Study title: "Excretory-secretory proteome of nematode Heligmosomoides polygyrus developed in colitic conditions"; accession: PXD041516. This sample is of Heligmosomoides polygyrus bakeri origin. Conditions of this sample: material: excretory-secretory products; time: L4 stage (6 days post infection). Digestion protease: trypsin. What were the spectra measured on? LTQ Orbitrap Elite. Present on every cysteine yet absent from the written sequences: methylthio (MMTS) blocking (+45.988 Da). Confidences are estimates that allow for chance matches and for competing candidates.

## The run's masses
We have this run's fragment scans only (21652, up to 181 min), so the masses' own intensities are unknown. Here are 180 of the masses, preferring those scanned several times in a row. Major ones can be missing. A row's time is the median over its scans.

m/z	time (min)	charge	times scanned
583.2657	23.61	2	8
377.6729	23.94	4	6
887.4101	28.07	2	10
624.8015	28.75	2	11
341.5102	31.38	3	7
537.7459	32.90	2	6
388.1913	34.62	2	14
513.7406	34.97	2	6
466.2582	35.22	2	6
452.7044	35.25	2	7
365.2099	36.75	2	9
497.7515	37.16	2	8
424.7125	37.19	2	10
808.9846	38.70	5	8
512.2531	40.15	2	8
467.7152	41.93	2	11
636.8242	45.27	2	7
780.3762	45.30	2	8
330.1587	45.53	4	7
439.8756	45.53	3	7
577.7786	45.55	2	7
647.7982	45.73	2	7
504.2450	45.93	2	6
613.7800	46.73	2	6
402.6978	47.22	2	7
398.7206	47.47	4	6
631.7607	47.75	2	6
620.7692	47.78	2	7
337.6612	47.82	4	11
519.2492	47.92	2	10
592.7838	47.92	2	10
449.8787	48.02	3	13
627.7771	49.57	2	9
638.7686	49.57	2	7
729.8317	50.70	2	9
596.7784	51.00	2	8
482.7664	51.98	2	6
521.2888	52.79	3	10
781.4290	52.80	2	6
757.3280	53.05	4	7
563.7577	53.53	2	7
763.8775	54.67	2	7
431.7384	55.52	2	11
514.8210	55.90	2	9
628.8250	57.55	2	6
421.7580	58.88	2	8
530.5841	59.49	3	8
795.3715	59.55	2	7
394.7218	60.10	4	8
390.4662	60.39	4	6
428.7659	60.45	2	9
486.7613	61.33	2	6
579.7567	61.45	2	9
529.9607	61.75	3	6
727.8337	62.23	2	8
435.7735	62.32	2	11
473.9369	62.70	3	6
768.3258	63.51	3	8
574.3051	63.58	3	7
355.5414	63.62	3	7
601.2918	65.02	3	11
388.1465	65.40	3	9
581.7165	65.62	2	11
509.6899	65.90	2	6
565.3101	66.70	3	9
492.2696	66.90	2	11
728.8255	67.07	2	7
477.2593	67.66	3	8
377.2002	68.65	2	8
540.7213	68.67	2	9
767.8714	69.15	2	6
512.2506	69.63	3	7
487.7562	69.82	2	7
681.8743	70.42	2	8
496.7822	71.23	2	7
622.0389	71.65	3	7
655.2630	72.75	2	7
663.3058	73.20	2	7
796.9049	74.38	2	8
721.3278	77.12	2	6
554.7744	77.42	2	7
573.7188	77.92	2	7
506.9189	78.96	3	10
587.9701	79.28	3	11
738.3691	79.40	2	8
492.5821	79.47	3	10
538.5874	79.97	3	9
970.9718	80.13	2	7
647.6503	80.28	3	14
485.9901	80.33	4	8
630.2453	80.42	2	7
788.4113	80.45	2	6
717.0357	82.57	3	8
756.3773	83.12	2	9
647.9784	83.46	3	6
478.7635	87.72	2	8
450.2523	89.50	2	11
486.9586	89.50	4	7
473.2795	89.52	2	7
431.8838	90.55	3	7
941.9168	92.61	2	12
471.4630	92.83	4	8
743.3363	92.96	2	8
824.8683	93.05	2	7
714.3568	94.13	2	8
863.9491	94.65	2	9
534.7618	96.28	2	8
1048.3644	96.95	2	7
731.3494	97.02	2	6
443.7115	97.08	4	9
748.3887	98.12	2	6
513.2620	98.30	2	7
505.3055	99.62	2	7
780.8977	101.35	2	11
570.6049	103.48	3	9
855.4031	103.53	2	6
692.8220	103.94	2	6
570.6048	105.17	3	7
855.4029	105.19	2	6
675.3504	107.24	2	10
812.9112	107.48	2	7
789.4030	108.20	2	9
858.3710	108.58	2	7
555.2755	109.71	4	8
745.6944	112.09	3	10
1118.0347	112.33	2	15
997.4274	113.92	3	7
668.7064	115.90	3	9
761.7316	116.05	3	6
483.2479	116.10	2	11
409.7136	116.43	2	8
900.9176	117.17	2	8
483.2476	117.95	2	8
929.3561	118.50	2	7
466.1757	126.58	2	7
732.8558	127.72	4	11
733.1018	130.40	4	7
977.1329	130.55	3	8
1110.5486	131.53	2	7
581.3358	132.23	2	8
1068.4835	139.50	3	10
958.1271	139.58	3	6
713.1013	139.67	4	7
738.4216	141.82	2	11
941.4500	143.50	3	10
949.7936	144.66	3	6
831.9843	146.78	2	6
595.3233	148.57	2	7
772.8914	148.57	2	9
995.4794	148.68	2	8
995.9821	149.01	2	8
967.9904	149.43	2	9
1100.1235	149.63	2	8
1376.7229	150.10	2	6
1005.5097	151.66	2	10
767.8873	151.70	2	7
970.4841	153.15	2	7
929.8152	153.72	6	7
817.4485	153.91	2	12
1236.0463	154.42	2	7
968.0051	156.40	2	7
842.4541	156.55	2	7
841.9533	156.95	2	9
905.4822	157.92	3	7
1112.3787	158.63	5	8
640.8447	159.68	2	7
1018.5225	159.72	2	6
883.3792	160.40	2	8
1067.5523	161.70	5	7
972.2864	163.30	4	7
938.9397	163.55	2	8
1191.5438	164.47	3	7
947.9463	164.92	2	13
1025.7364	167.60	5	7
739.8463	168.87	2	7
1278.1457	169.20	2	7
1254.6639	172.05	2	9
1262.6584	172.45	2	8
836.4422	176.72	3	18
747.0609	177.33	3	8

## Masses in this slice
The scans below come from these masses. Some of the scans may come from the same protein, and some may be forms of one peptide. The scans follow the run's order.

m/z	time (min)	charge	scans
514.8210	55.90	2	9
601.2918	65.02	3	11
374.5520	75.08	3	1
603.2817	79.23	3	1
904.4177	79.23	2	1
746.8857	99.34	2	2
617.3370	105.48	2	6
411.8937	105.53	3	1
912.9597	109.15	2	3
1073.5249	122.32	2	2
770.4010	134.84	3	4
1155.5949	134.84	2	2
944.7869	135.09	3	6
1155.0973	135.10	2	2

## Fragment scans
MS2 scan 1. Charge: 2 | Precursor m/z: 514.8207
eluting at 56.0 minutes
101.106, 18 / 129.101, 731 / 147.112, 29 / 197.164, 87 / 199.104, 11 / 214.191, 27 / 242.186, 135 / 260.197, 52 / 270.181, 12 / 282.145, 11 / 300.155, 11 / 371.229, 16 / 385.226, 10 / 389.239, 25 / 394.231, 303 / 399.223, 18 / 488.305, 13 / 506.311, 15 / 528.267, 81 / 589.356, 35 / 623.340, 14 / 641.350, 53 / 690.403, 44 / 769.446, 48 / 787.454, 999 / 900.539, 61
Annotated peaks: y1 +K (147.112); y2 +L (260.197); y3 +E (389.239); y7 (787.454); y7^2 (394.231); b2 +LK (242.186); b7 (769.446); b7^2 (385.226); y1-18 (129.101); y3-18 (371.229); a2 (214.191); parent-17^2 (506.311); int. IVG (270.181); int. IVGE (399.223); K immonium (101.106)
Candidate: LKIVGEELK [75%]

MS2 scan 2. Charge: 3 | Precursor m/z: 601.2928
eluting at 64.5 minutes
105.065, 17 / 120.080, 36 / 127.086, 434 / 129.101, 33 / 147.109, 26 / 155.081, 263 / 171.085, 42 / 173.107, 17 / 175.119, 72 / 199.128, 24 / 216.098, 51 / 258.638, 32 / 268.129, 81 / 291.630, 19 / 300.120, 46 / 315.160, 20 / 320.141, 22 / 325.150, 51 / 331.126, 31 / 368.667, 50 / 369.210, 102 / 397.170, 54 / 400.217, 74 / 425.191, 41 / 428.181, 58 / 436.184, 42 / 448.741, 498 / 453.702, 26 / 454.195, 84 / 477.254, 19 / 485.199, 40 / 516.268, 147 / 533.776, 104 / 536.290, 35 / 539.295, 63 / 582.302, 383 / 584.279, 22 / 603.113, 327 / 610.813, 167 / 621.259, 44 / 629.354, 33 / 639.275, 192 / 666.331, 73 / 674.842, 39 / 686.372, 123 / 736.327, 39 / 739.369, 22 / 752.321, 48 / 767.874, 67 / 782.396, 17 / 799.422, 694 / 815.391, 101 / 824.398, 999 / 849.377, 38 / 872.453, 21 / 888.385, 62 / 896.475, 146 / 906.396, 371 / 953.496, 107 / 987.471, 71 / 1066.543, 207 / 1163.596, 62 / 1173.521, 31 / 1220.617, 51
Annotated peaks: no ion series assigned
Candidate: not identified

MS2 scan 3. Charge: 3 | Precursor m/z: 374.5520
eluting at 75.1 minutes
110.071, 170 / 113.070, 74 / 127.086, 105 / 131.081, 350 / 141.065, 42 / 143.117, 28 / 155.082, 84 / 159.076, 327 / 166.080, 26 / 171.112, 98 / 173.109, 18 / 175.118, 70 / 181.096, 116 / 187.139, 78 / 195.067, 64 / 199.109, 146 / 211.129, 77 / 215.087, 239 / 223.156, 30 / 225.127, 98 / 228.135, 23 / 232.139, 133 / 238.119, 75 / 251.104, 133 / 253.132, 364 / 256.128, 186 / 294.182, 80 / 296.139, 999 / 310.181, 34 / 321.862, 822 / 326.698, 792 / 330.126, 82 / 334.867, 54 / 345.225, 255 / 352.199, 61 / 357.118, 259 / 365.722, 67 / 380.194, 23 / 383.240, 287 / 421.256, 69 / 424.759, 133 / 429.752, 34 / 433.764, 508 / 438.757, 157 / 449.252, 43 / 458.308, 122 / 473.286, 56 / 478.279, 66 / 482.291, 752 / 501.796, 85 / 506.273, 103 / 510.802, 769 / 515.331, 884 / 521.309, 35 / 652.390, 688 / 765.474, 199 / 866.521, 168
Annotated peaks: y1 +R (175.118); y2 +G (232.139); y3 +I (345.225); y4 +L (458.308); y5 +G (515.331); y6 +H (652.390); y6^2 (326.698); y7 +L (765.474); y7^2 (383.240); y8 +T (866.521); y8^2 (433.764); y9^2 +P (482.291); y9^3 (321.862); y10^2 +G (510.802); b2 +TG (159.076); b3 +P (256.128); y8-18^2 (424.759); y9-18^2 (473.286); y10-18^2 (501.796); b2-18 (141.065); b3-18 (238.119); a2 (131.081); a3 (228.135); int. GP-28 (127.086); int. GL-28 (143.117); int. GP (155.082); int. GL (171.112); int. PT-18 (181.096); int. PT (199.109); int. TLH (352.199); int. LHGL (421.256); int. PTLH (449.252); int. PTLHG (506.273); H immonium (110.071)
Candidate: TGPTLHGLIGR [99%]

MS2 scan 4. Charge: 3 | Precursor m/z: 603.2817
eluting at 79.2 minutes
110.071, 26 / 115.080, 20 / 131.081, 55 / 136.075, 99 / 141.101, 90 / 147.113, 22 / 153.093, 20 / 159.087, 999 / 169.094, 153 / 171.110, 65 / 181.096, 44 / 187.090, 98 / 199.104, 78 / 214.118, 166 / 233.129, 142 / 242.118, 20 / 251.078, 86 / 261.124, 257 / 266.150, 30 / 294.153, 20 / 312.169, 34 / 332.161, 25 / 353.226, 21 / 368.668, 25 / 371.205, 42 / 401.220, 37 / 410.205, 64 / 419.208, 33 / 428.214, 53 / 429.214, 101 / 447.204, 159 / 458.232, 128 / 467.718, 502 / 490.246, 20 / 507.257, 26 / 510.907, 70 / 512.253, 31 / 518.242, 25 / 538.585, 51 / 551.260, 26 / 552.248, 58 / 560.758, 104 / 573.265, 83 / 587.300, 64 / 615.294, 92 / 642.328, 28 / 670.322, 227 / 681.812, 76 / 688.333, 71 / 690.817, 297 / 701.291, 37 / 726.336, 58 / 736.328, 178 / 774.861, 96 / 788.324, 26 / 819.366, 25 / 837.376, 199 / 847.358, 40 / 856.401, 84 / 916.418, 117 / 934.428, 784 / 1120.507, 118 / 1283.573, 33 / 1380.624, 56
Annotated peaks: y1 +K (147.113); y3 +HS (371.205); y5 +DS (573.265); y6 +Y (736.328); y6^2 (368.668); y7 +T (837.376); y8 +P (934.428); y8^2 (467.718); y9 +W (1120.507); y9^2 (560.758); y10 +Y (1283.573); y11 +P (1380.624); y11^2 (690.817); y12^2 +A (726.336); y13^2 +P (774.861); b5 (428.214); b7 +PY (688.333); y7-18 (819.366); y8-18 (916.418); y9-17^2 (552.248); y11-18^2 (681.812); b5-18 (410.205); b6-18 (507.257); b7-18 (670.322); b8-18 (856.401); a2 (131.081); int. PY-28 (233.129); int. PY (261.124); int. PAP (266.150); int. APY (332.161); int. PAPY (429.214); int. PYW (447.204); int. APYW (518.242); int. PAPYW (615.294); int. PTYDSH (701.291); H immonium (110.071); Y immonium (136.075)
Candidate: TGTPAPYWPTYDSHSK [99%]

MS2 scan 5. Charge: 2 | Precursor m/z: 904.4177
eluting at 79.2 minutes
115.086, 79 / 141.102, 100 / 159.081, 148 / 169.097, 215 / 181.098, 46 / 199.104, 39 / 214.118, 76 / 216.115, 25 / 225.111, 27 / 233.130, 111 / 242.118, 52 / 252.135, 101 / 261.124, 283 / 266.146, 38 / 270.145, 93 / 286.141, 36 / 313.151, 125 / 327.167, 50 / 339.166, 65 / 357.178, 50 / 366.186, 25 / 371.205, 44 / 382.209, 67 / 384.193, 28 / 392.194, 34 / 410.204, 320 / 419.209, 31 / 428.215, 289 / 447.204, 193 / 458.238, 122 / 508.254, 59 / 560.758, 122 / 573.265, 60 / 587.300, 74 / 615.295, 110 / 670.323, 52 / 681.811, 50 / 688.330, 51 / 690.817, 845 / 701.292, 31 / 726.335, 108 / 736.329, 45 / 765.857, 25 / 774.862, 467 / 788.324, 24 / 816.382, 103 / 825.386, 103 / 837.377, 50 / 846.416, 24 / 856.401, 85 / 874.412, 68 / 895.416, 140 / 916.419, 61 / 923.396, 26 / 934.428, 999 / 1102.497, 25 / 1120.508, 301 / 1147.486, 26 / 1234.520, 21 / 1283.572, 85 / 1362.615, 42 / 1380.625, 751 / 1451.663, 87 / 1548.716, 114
Same neutral mass as scan 4, at another charge and at about the same time. The peaks in common include scan 4's y8, y9, y9^2, y10, y11, y11^2, y12^2 and y13^2.
Annotated peaks: y3 +HSK (371.205); y4 +S (458.238); y5 +D (573.265); y6 +Y (736.329); y7 +T (837.377); y8 +P (934.428); y9 +W (1120.508); y9^2 (560.758); y10 +Y (1283.572); y11 +P (1380.625); y11^2 (690.817); y12 +A (1451.663); y12^2 (726.335); y13 +P (1548.716); y13^2 (774.862); y14^2 +T (825.386); b4 (357.178); b5 +A (428.215); b7 +PY (688.330); b8 +W (874.412); y8-18 (916.419); y9-18 (1102.497); y11-18 (1362.615); y11-18^2 (681.811); y13-18^2 (765.857); y14-18^2 (816.382); b4-18 (339.166); b5-18 (410.204); b7-18 (670.323); b8-18 (856.401); a8 (846.416); parent-18^2 (895.416); int. PA-28 (141.102); int. PA (169.097); int. PY-28 (233.130); int. TPA-18 (252.135); int. PY (261.124); int. TPA (270.145); int. GTPA (327.167); int. PYW (447.204); int. PAPYW (615.295); int. PTYDSH (701.292)
Candidate: TGTPAPYWPTYDSHSK [99%]

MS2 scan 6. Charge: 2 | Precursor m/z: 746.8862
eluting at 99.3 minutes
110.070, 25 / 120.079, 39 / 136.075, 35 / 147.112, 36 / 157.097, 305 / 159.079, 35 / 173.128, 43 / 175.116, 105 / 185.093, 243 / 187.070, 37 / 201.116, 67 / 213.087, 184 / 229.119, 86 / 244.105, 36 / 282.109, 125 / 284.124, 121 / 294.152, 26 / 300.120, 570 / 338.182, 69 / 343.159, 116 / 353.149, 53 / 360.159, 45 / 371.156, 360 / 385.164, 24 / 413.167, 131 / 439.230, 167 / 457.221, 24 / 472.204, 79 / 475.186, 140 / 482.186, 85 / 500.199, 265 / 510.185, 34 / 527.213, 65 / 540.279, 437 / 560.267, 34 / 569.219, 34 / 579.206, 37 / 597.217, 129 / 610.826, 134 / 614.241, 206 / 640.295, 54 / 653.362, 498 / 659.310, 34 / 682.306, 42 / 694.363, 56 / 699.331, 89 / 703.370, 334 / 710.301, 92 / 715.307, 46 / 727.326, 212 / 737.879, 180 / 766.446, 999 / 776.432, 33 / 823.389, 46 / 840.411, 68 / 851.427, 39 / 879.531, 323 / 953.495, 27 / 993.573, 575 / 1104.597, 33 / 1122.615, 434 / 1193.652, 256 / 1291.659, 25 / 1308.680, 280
Annotated peaks: y1 +R (175.116); y2 +Y (338.182); y3 +T (439.230); y4 +T (540.279); y5 +L (653.362); y6 +L (766.446); y7 +I (879.531); y8 +N (993.573); y9 +E (1122.615); y10 +A (1193.652); y11 +D (1308.680); y12^2 +P (703.370); b2 +SP (185.093); b3 +D (300.120); b4 +A (371.156); b5 +E (500.199); b6 +N (614.241); b7 +I (727.326); b8 +L (840.411); b9 +L (953.495); y9-18 (1104.597); y11-17 (1291.659); y12-18^2 (694.363); b3-18 (282.109); b4-18 (353.149); b5-18 (482.186); b6-17 (597.217); b7-17 (710.301); b8-17 (823.389); a2 (157.097); a4 (343.159); a5 (472.204); a7 (699.331); parent-18^2 (737.879); int. DA (187.070); int. PD (213.087); int. PDA (284.124); int. PDAE (413.167); int. PDAEN (527.213); int. PDAENI (640.295); Y immonium (136.075)
Candidate: SPDAENILLTTYR [99%]

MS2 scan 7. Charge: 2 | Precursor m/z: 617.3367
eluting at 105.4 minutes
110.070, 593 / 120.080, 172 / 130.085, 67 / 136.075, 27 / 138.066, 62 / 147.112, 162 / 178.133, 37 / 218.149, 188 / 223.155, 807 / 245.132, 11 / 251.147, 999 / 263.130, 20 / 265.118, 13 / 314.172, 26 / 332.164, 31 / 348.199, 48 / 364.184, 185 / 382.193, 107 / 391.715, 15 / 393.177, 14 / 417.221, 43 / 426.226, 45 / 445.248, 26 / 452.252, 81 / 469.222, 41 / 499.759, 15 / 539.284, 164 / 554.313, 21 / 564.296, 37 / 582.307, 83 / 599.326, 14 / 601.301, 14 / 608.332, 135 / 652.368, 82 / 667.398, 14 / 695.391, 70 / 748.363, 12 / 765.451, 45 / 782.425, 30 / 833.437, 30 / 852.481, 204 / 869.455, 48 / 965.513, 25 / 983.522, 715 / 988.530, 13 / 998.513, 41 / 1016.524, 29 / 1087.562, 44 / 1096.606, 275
Annotated peaks: y1 +K (147.112); y2 +A (218.149); y4 +SF (452.252); y5 +S (539.284); y6 +I (652.368); y7 +L (765.451); y8 +S (852.481); y9 +M (983.522); y10 +L (1096.606); b2 +HL (251.147); b3 +M (382.193); b4 +S (469.222); b5 +L (582.307); b6 +I (695.391); b6^2 (348.199); b7 +S (782.425); b7^2 (391.715); b8 +S (869.455); b9 +F (1016.524); b10 +A (1087.562); y1-17 (130.085); y9-18 (965.513); b3-18 (364.184); b5-18 (564.296); b8-18^2 (426.226); b9-18 (998.513); b9-18^2 (499.759); a2 (223.155); a5 (554.313); a6 (667.398); a9 (988.530); parent-18^2 (608.332); int. LM (245.132); int. LMS (332.164); int. SSFA (393.177); int. LMSL (445.248); H immonium (110.070); F immonium (120.080)
Candidate: HLMSLISSFAK [99%]

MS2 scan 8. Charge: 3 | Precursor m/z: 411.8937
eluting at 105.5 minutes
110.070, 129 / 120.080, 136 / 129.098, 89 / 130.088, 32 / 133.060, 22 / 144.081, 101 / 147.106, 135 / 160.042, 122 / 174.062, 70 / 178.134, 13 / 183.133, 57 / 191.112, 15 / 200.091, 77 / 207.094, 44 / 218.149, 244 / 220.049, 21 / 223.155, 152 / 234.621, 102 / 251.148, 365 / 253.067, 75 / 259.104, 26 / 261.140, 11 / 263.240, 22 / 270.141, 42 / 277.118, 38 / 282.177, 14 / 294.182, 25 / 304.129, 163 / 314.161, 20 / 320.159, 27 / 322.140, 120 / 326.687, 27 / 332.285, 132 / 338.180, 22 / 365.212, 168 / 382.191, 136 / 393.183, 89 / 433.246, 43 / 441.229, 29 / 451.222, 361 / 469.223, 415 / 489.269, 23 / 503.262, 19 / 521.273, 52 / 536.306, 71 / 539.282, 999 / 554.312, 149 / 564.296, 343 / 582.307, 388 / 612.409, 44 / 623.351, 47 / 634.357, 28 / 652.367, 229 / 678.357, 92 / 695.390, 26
Same neutral mass as scan 7, at another charge and at about the same time. Recurring here: scan 7's b2, b3, b4, b5, b6, y2, y5 and y6.
Annotated peaks: y2 +AK (218.149); y5 +SSF (539.282); y6 +I (652.367); y6^2 (326.687); b2 +HL (251.148); b3 +M (382.191); b4 +S (469.223); b5 +L (582.307); b6 +I (695.390); y1-17 (130.088); y5-18 (521.273); y5-18^2 (261.140); y6-18 (634.357); b5-18 (564.296); a2 (223.155); a4 (441.229); a5 (554.312); int. SSF-18 (304.129); int. SSF (322.140); H immonium (110.070); F immonium (120.080)
Candidate: HLMSLISSFAK [99%]

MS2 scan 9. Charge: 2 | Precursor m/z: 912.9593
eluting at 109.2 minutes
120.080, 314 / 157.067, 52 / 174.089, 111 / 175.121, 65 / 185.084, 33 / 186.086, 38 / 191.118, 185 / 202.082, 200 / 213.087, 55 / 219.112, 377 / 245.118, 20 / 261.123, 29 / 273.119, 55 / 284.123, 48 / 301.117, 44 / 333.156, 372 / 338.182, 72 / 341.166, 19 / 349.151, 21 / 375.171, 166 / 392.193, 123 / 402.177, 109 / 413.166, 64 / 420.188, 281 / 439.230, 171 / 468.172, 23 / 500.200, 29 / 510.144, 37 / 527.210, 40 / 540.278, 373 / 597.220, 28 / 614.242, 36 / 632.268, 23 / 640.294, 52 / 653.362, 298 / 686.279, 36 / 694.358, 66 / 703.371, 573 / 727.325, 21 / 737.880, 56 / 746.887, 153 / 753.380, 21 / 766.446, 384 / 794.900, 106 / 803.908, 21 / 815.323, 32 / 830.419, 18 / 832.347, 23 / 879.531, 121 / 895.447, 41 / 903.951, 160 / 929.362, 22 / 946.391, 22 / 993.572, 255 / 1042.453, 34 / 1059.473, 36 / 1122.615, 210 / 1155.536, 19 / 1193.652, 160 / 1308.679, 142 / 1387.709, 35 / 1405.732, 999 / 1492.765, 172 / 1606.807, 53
Relative to scan 6, this peptide measures about 332.15 Da heavier. Shared peaks include that scan's y5, y6, y7, y8, y9, y10, y11 and y12^2. Moved by the same mass: scan 6's b3 to 632.268 (b6 here), b5 to 832.347 (b8 here), b6 to 946.391 (b9 here), b7 to 1059.473 (b10 here).
Annotated peaks: y1 +R (175.121); y2 +Y (338.182); y3 +T (439.230); y4 +T (540.278); y5 +L (653.362); y6 +L (766.446); y7 +I (879.531); y8 +N (993.572); y9 +E (1122.615); y10 +A (1193.652); y11 +D (1308.679); y12 +P (1405.732); y12^2 (703.371); y13 +S (1492.765); y13^2 (746.887); y14 +N (1606.807); y14^2 (803.908); b2 +FA (219.112); b3 +N (333.156); b4 +S (420.188); b6 +PD (632.268); b8 +AE (832.347); b9 +N (946.391); b10 +I (1059.473); y12-18^2 (694.358); y13-18^2 (737.880); y14-18^2 (794.900); y15-18^2 (830.419); b4-18 (402.177); b7-17 (686.279); b8-17 (815.323); b9-17 (929.362); b10-17 (1042.453); b11-17 (1155.536); a2 (191.118); a4 (392.193); parent-18^2 (903.951); int. NS-28 (174.089); int. AN (186.086); int. NS (202.082); int. PD (213.087); int. ANS (273.119); int. PDA (284.123); int. PDAE (413.166); int. PDAEN (527.210); int. PDAENI (640.294); F immonium (120.080)
Candidate: FANSPDAENILLTTYR [99%]

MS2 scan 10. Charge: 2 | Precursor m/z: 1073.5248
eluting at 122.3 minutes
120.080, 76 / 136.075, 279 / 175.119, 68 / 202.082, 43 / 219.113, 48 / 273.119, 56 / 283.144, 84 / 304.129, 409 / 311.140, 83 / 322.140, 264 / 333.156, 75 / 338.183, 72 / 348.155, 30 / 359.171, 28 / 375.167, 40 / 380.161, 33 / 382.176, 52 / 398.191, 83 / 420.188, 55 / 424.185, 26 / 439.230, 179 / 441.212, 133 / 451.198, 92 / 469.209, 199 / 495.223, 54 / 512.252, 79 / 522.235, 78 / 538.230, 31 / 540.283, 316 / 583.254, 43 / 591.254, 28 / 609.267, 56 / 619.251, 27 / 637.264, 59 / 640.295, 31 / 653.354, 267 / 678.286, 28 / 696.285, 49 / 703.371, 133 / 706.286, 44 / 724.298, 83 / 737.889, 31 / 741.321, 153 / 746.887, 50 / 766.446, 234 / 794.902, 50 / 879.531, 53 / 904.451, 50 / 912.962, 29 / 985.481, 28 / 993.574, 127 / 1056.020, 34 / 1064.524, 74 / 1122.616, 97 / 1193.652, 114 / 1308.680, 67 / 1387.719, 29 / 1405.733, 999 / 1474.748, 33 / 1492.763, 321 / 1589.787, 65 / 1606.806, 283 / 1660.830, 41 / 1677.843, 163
Compared with scan 9, this peptide measures about 321.13 Da heavier. The peaks in common include that scan's y8, y9, y10, y11, y12, y12^2, y13 and y13^2. Moved by the same mass: scan 9's b4 to 741.321 (b7 here).
Annotated peaks: y1 +R (175.119); y2 +Y (338.183); y3 +T (439.230); y4 +T (540.283); y6 +LL (766.446); y7 +I (879.531); y8 +N (993.574); y9 +E (1122.616); y10 +A (1193.652); y11 +D (1308.680); y12 +P (1405.733); y12^2 (703.371); y13 +S (1492.763); y13^2 (746.887); y15 +AN (1677.843); y16^2 +F (912.962); b3 +ASY (322.140); b4 +F (469.209); b7 +ANS (741.321); y12-18 (1387.719); y13-18 (1474.748); y14-17 (1589.787); y14-18^2 (794.902); y15-17 (1660.830); y16-17^2 (904.451); y17-18^2 (985.481); b3-18 (304.129); b4-18 (451.198); b5-18 (522.235); b6-17 (637.264); b7-17 (724.298); a4 (441.212); parent-18^2 (1064.524); int. NS (202.082); int. FA (219.113); int. ANS (273.119); int. YF-28 (283.144); int. YF (311.140); int. FAN (333.156); int. YFA (382.176); int. FANS (420.188); int. PDAENI (640.295); F immonium (120.080); Y immonium (136.075)
Candidate: ASYFANSPDAENILLTTYR [99%]

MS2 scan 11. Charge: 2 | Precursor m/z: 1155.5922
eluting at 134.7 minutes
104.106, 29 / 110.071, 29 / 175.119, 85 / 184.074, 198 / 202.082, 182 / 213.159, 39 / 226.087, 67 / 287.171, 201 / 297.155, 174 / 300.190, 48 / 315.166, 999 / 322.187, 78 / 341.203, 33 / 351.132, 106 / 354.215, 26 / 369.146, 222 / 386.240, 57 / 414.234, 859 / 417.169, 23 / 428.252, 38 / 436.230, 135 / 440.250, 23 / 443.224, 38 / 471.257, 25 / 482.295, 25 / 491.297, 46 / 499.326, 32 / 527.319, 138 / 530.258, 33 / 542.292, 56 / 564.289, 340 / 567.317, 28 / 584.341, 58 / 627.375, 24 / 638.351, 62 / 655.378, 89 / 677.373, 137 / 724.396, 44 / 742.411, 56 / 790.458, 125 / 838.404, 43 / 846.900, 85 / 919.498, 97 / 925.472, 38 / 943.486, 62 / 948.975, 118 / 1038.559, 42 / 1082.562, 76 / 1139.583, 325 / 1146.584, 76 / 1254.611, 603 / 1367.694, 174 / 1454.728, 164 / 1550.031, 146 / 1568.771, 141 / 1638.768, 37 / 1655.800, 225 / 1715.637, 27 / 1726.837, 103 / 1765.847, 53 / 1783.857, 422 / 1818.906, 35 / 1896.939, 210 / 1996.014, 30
Annotated peaks: y1 +R (175.119); y2 +F (322.187); y3 +N (436.230); y4 +Q (564.289); y5 +I (677.373); y6 +L (790.458); y7 +E (919.498); y8 +Y (1082.562); y9 +G (1139.583); y10 +N(+0.98) (1254.611); y11 +I (1367.694); y12 +S (1454.728); y13 +N (1568.771); y14 +S (1655.800); y15 +A (1726.837); y16 +G (1783.857); y17 +I (1896.939); y17^2 (948.975); y18 +V (1996.014); b2 +NS (202.082); b3 +L (315.166); b4 +V (414.234); b5 +I (527.319); b6 +G (584.341); b7 +A (655.378); b8 +S (742.411); b10 +NS (943.486); y14-17 (1638.768); y16-18 (1765.847); b2-18 (184.074); b3-18 (297.155); b6-17 (567.317); b7-17 (638.351); b8-18 (724.396); b10-18 (925.472); b11-18 (1038.559); a3 (287.171); a4 (386.240); a5 (499.326); parent-18^2 (1146.584); int. LV (213.159); int. SLV (300.190)
Candidate: NSLVIGASNSIN(+0.98)GYELIQNFR [99%]

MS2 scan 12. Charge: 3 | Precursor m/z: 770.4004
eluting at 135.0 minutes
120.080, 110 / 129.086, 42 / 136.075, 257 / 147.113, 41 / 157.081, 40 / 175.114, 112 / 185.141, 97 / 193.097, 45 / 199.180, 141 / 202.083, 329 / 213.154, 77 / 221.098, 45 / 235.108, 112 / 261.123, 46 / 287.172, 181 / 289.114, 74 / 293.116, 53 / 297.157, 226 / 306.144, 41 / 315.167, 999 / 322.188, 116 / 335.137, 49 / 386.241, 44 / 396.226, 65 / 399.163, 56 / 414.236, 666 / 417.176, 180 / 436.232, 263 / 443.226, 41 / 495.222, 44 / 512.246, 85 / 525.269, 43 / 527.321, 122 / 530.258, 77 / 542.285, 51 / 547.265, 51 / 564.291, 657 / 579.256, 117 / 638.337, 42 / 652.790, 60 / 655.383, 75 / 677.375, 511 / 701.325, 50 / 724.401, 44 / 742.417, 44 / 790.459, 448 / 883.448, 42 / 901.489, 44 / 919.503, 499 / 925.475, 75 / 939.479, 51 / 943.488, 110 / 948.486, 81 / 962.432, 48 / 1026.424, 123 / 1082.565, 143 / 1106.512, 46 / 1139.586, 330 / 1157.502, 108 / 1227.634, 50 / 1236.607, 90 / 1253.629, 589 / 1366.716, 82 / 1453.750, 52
Compared with scan 11, this peptide measures about 0.99 Da lighter. Shared peaks include that scan's y2, y3, y4, y5, y6, y7, y8 and y9. Moved by the same mass, divided by the ion's charge: scan 11's y10 to 1253.629, y11 to 1366.716, y12 to 1453.750, y17^2 to 948.486.
Annotated peaks: y2 +FR (322.188); y3 +N (436.232); y4 +Q (564.291); y5 +I (677.375); y6 +L (790.459); y7 +E (919.503); y8 +Y (1082.565); y9 +G (1139.586); y10 +N (1253.629); y11 +I (1366.716); y12 +S (1453.750); y17^2 (948.486); b2 +NS (202.083); b3 +L (315.167); b4 +V (414.236); b5 +I (527.321); b7 +GA (655.383); b8 +S (742.417); b10 +NS (943.488); b13 +ING (1227.634); y4-17 (547.265); y7-18 (901.489); y10-17 (1236.607); y17-18^2 (939.479); b3-18 (297.157); b4-18 (396.226); b8-18 (724.401); b10-18 (925.475); a3 (287.172); a4 (386.241); int. SNS (289.114); int. YE (293.116); int. NGY (335.137); F immonium (120.080); Y immonium (136.075)
Candidate: NSLVIGASNSINGYELIQNFR [99%]

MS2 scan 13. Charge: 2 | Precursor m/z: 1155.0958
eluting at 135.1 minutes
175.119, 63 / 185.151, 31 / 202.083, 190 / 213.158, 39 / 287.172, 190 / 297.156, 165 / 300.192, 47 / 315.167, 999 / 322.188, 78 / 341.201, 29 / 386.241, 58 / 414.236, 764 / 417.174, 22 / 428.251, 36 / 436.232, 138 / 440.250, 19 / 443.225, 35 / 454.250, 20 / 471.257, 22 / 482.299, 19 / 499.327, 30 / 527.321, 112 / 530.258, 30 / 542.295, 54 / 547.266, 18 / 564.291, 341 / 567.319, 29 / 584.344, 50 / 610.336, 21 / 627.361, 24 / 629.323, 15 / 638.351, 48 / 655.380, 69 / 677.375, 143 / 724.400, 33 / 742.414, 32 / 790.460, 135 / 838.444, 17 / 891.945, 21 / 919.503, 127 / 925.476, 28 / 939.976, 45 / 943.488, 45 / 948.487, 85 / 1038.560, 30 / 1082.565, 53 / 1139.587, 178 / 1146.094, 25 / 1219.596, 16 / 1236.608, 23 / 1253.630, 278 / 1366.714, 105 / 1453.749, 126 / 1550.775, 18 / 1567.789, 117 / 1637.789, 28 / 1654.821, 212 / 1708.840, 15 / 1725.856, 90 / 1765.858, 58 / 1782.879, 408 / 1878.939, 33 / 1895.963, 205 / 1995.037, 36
Same neutral mass as scan 12, in a different charge state and at about the same time. The peaks in common include that scan's y6, y7, y8, y9, y10, y11, y12 and y17^2.
Annotated peaks: y1 +R (175.119); y2 +F (322.188); y3 +N (436.232); y4 +Q (564.291); y5 +I (677.375); y6 +L (790.460); y7 +E (919.503); y8 +Y (1082.565); y9 +G (1139.587); y10 +N (1253.630); y11 +I (1366.714); y12 +S (1453.749); y13 +N (1567.789); y14 +S (1654.821); y15 +A (1725.856); y16 +G (1782.879); y16^2 (891.945); y17 +I (1895.963); y17^2 (948.487); y18 +V (1995.037); b2 +NS (202.083); b3 +L (315.167); b4 +V (414.236); b5 +I (527.321); b6 +G (584.344); b7 +A (655.380); b8 +S (742.414); b10 +NS (943.488); y4-17 (547.266); y10-17 (1236.608); y13-17 (1550.775); y14-17 (1637.789); y15-17 (1708.840); y16-17 (1765.858); y17-17 (1878.939); y17-17^2 (939.976); b3-18 (297.156); b6-17 (567.319); b7-17 (638.351); b8-18 (724.400); b9-18 (838.444); b10-18 (925.476); b11-18 (1038.560); a3 (287.172); a4 (386.241); a5 (499.327); parent-18^2 (1146.094); int. SLV (300.192)
Candidate: NSLVIGASNSINGYELIQNFR [99%]

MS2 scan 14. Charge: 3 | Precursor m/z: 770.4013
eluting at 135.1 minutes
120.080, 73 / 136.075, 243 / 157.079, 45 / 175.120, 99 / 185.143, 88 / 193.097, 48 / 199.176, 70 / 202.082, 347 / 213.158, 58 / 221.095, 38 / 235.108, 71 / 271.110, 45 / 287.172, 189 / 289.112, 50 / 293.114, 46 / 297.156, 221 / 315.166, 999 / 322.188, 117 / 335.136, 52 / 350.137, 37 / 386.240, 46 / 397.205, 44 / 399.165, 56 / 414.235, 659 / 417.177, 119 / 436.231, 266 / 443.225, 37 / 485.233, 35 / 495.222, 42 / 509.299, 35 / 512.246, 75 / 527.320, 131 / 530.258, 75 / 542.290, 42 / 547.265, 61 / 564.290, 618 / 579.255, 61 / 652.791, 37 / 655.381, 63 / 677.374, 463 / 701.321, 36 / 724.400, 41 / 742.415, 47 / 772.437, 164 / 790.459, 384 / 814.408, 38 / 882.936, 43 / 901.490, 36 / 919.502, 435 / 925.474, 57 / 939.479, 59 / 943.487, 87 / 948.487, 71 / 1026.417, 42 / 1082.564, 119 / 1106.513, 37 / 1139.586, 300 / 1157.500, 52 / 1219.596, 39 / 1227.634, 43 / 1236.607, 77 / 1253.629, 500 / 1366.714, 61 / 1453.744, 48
Same precursor as scan 12 and at about the same time. Recurring here: scan 12's y6, y7, y8, y9, y10, y11, y12 and y17^2.
Annotated peaks: y1 +R (175.120); y2 +F (322.188); y3 +N (436.231); y4 +Q (564.290); y5 +I (677.374); y6 +L (790.459); y7 +E (919.502); y8 +Y (1082.564); y9 +G (1139.586); y10 +N (1253.629); y11 +I (1366.714); y12 +S (1453.744); y17^2 (948.487); b2 +NS (202.082); b3 +L (315.166); b4 +V (414.235); b5 +I (527.320); b7 +GA (655.381); b8 +S (742.415); b10 +NS (943.487); b13 +ING (1227.634); y4-17 (547.265); y7-18 (901.490); y10-17 (1236.607); y16-18^2 (882.936); y17-18^2 (939.479); b3-18 (297.156); b4-17 (397.205); b8-18 (724.400); b10-18 (925.474); a3 (287.172); a4 (386.240); int. LV (213.158); int. YE (293.114); int. NGY (335.136); int. GYE (350.137); F immonium (120.080); Y immonium (136.075)
Candidate: NSLVIGASNSINGYELIQNFR [99%]

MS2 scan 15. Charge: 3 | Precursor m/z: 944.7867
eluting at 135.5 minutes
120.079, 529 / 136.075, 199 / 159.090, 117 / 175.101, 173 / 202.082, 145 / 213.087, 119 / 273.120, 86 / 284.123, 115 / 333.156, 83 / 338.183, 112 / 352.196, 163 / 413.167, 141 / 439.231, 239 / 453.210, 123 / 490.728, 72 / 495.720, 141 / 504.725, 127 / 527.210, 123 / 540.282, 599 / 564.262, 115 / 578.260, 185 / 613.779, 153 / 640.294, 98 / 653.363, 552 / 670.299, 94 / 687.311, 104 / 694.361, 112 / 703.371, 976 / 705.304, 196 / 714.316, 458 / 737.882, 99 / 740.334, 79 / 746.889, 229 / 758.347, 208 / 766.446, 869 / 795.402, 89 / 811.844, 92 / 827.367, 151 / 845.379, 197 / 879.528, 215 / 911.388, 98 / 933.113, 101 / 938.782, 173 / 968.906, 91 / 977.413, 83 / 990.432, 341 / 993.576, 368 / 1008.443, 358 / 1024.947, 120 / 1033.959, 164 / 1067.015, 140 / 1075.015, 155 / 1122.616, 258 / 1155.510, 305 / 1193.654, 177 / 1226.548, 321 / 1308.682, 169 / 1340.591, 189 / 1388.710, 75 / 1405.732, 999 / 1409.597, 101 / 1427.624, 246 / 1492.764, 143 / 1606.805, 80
Compared with scan 10, this peptide measures about 686.30 Da heavier. The peaks in common include that scan's y8, y9, y10, y11, y12, y12^2, y13 and y13^2. Shifted by that mass: scan 10's b3 to 1008.443 (b9 here), b4 to 1155.510 (b10 here), b7 to 1427.624 (b13 here).
Annotated peaks: y2 +YR (338.183); y3 +T (439.231); y4 +T (540.282); y5 +L (653.363); y6 +L (766.446); y7 +I (879.528); y8 +N (993.576); y9 +E (1122.616); y10 +A (1193.654); y11 +D (1308.682); y12 +P (1405.732); y12^2 (703.371); y13 +S (1492.764); y13^2 (746.889); y14 +N (1606.805); b4 (453.210); b6 +SF (687.311); b7 +A (758.347); b8 +S (845.379); b9 +Y (1008.443); b9^2 (504.725); b10 +F (1155.510); b10^2 (578.260); b11 +A (1226.548); b11^2 (613.779); b12 +N (1340.591); b13 +S (1427.624); b13^2 (714.316); b18^2 (977.413); b19^2 +I (1033.959); y12-17 (1388.710); y12-18^2 (694.361); y13-18^2 (737.882); y14-17^2 (795.402); b7-18 (740.334); b8-18 (827.367); b9-18 (990.432); b9-18^2 (495.720); b13-18^2 (705.304); b15-17^2 (811.844); b17-18^2 (911.388); b18-17^2 (968.906); b19-18^2 (1024.947); parent-18^3 (938.782); int. NS (202.082); int. PD (213.087); int. ANS (273.120); int. PDA (284.123); int. FAN (333.156); int. PDAE (413.167); int. PDAEN (527.210); int. PDAENI (640.294); F immonium (120.079); Y immonium (136.075)
Candidate: ESVHSFASYFANSPDAENILLTTYR [98%]

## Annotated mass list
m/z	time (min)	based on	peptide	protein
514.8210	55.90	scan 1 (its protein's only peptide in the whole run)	LKIVGEELK (uncertain)	Ubiq_cyt_C_chap domain-containing protein (A0A183FS29), if the peptide is right (rests on one peptide)
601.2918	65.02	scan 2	unlabelled	-
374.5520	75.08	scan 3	TGPTLHGLIGR	Cytochrome c domain-containing protein (A0A183GUB8)
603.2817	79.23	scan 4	TGTPAPYWPTYDSHSK	ACE-1
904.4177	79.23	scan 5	TGTPAPYWPTYDSHSK	ACE-1
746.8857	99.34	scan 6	SPDAENILLTTYR	ACE-1
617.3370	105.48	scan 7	HLMSLISSFAK	ACE-1
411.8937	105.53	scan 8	HLMSLISSFAK	ACE-1
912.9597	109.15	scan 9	FANSPDAENILLTTYR	ACE-1
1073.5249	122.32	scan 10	ASYFANSPDAENILLTTYR	ACE-1
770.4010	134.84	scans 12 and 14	NSLVIGASNSINGYELIQNFR	ACE-1
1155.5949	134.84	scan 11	NSLVIGASNSIN(+0.98)GYELIQNFR	ACE-1
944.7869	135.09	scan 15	ESVHSFASYFANSPDAENILLTTYR	ACE-1
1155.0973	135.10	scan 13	NSLVIGASNSINGYELIQNFR	ACE-1

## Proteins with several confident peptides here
- Scans 4, 5, 6, 7, 8, 9, 10, 11, 12, 13, 14 and 15: 7 peptides of Carboxylic ester hydrolase (ACE-1, F6LW93). These scans cover residues 391-415 and 513-560 of its 580 residues.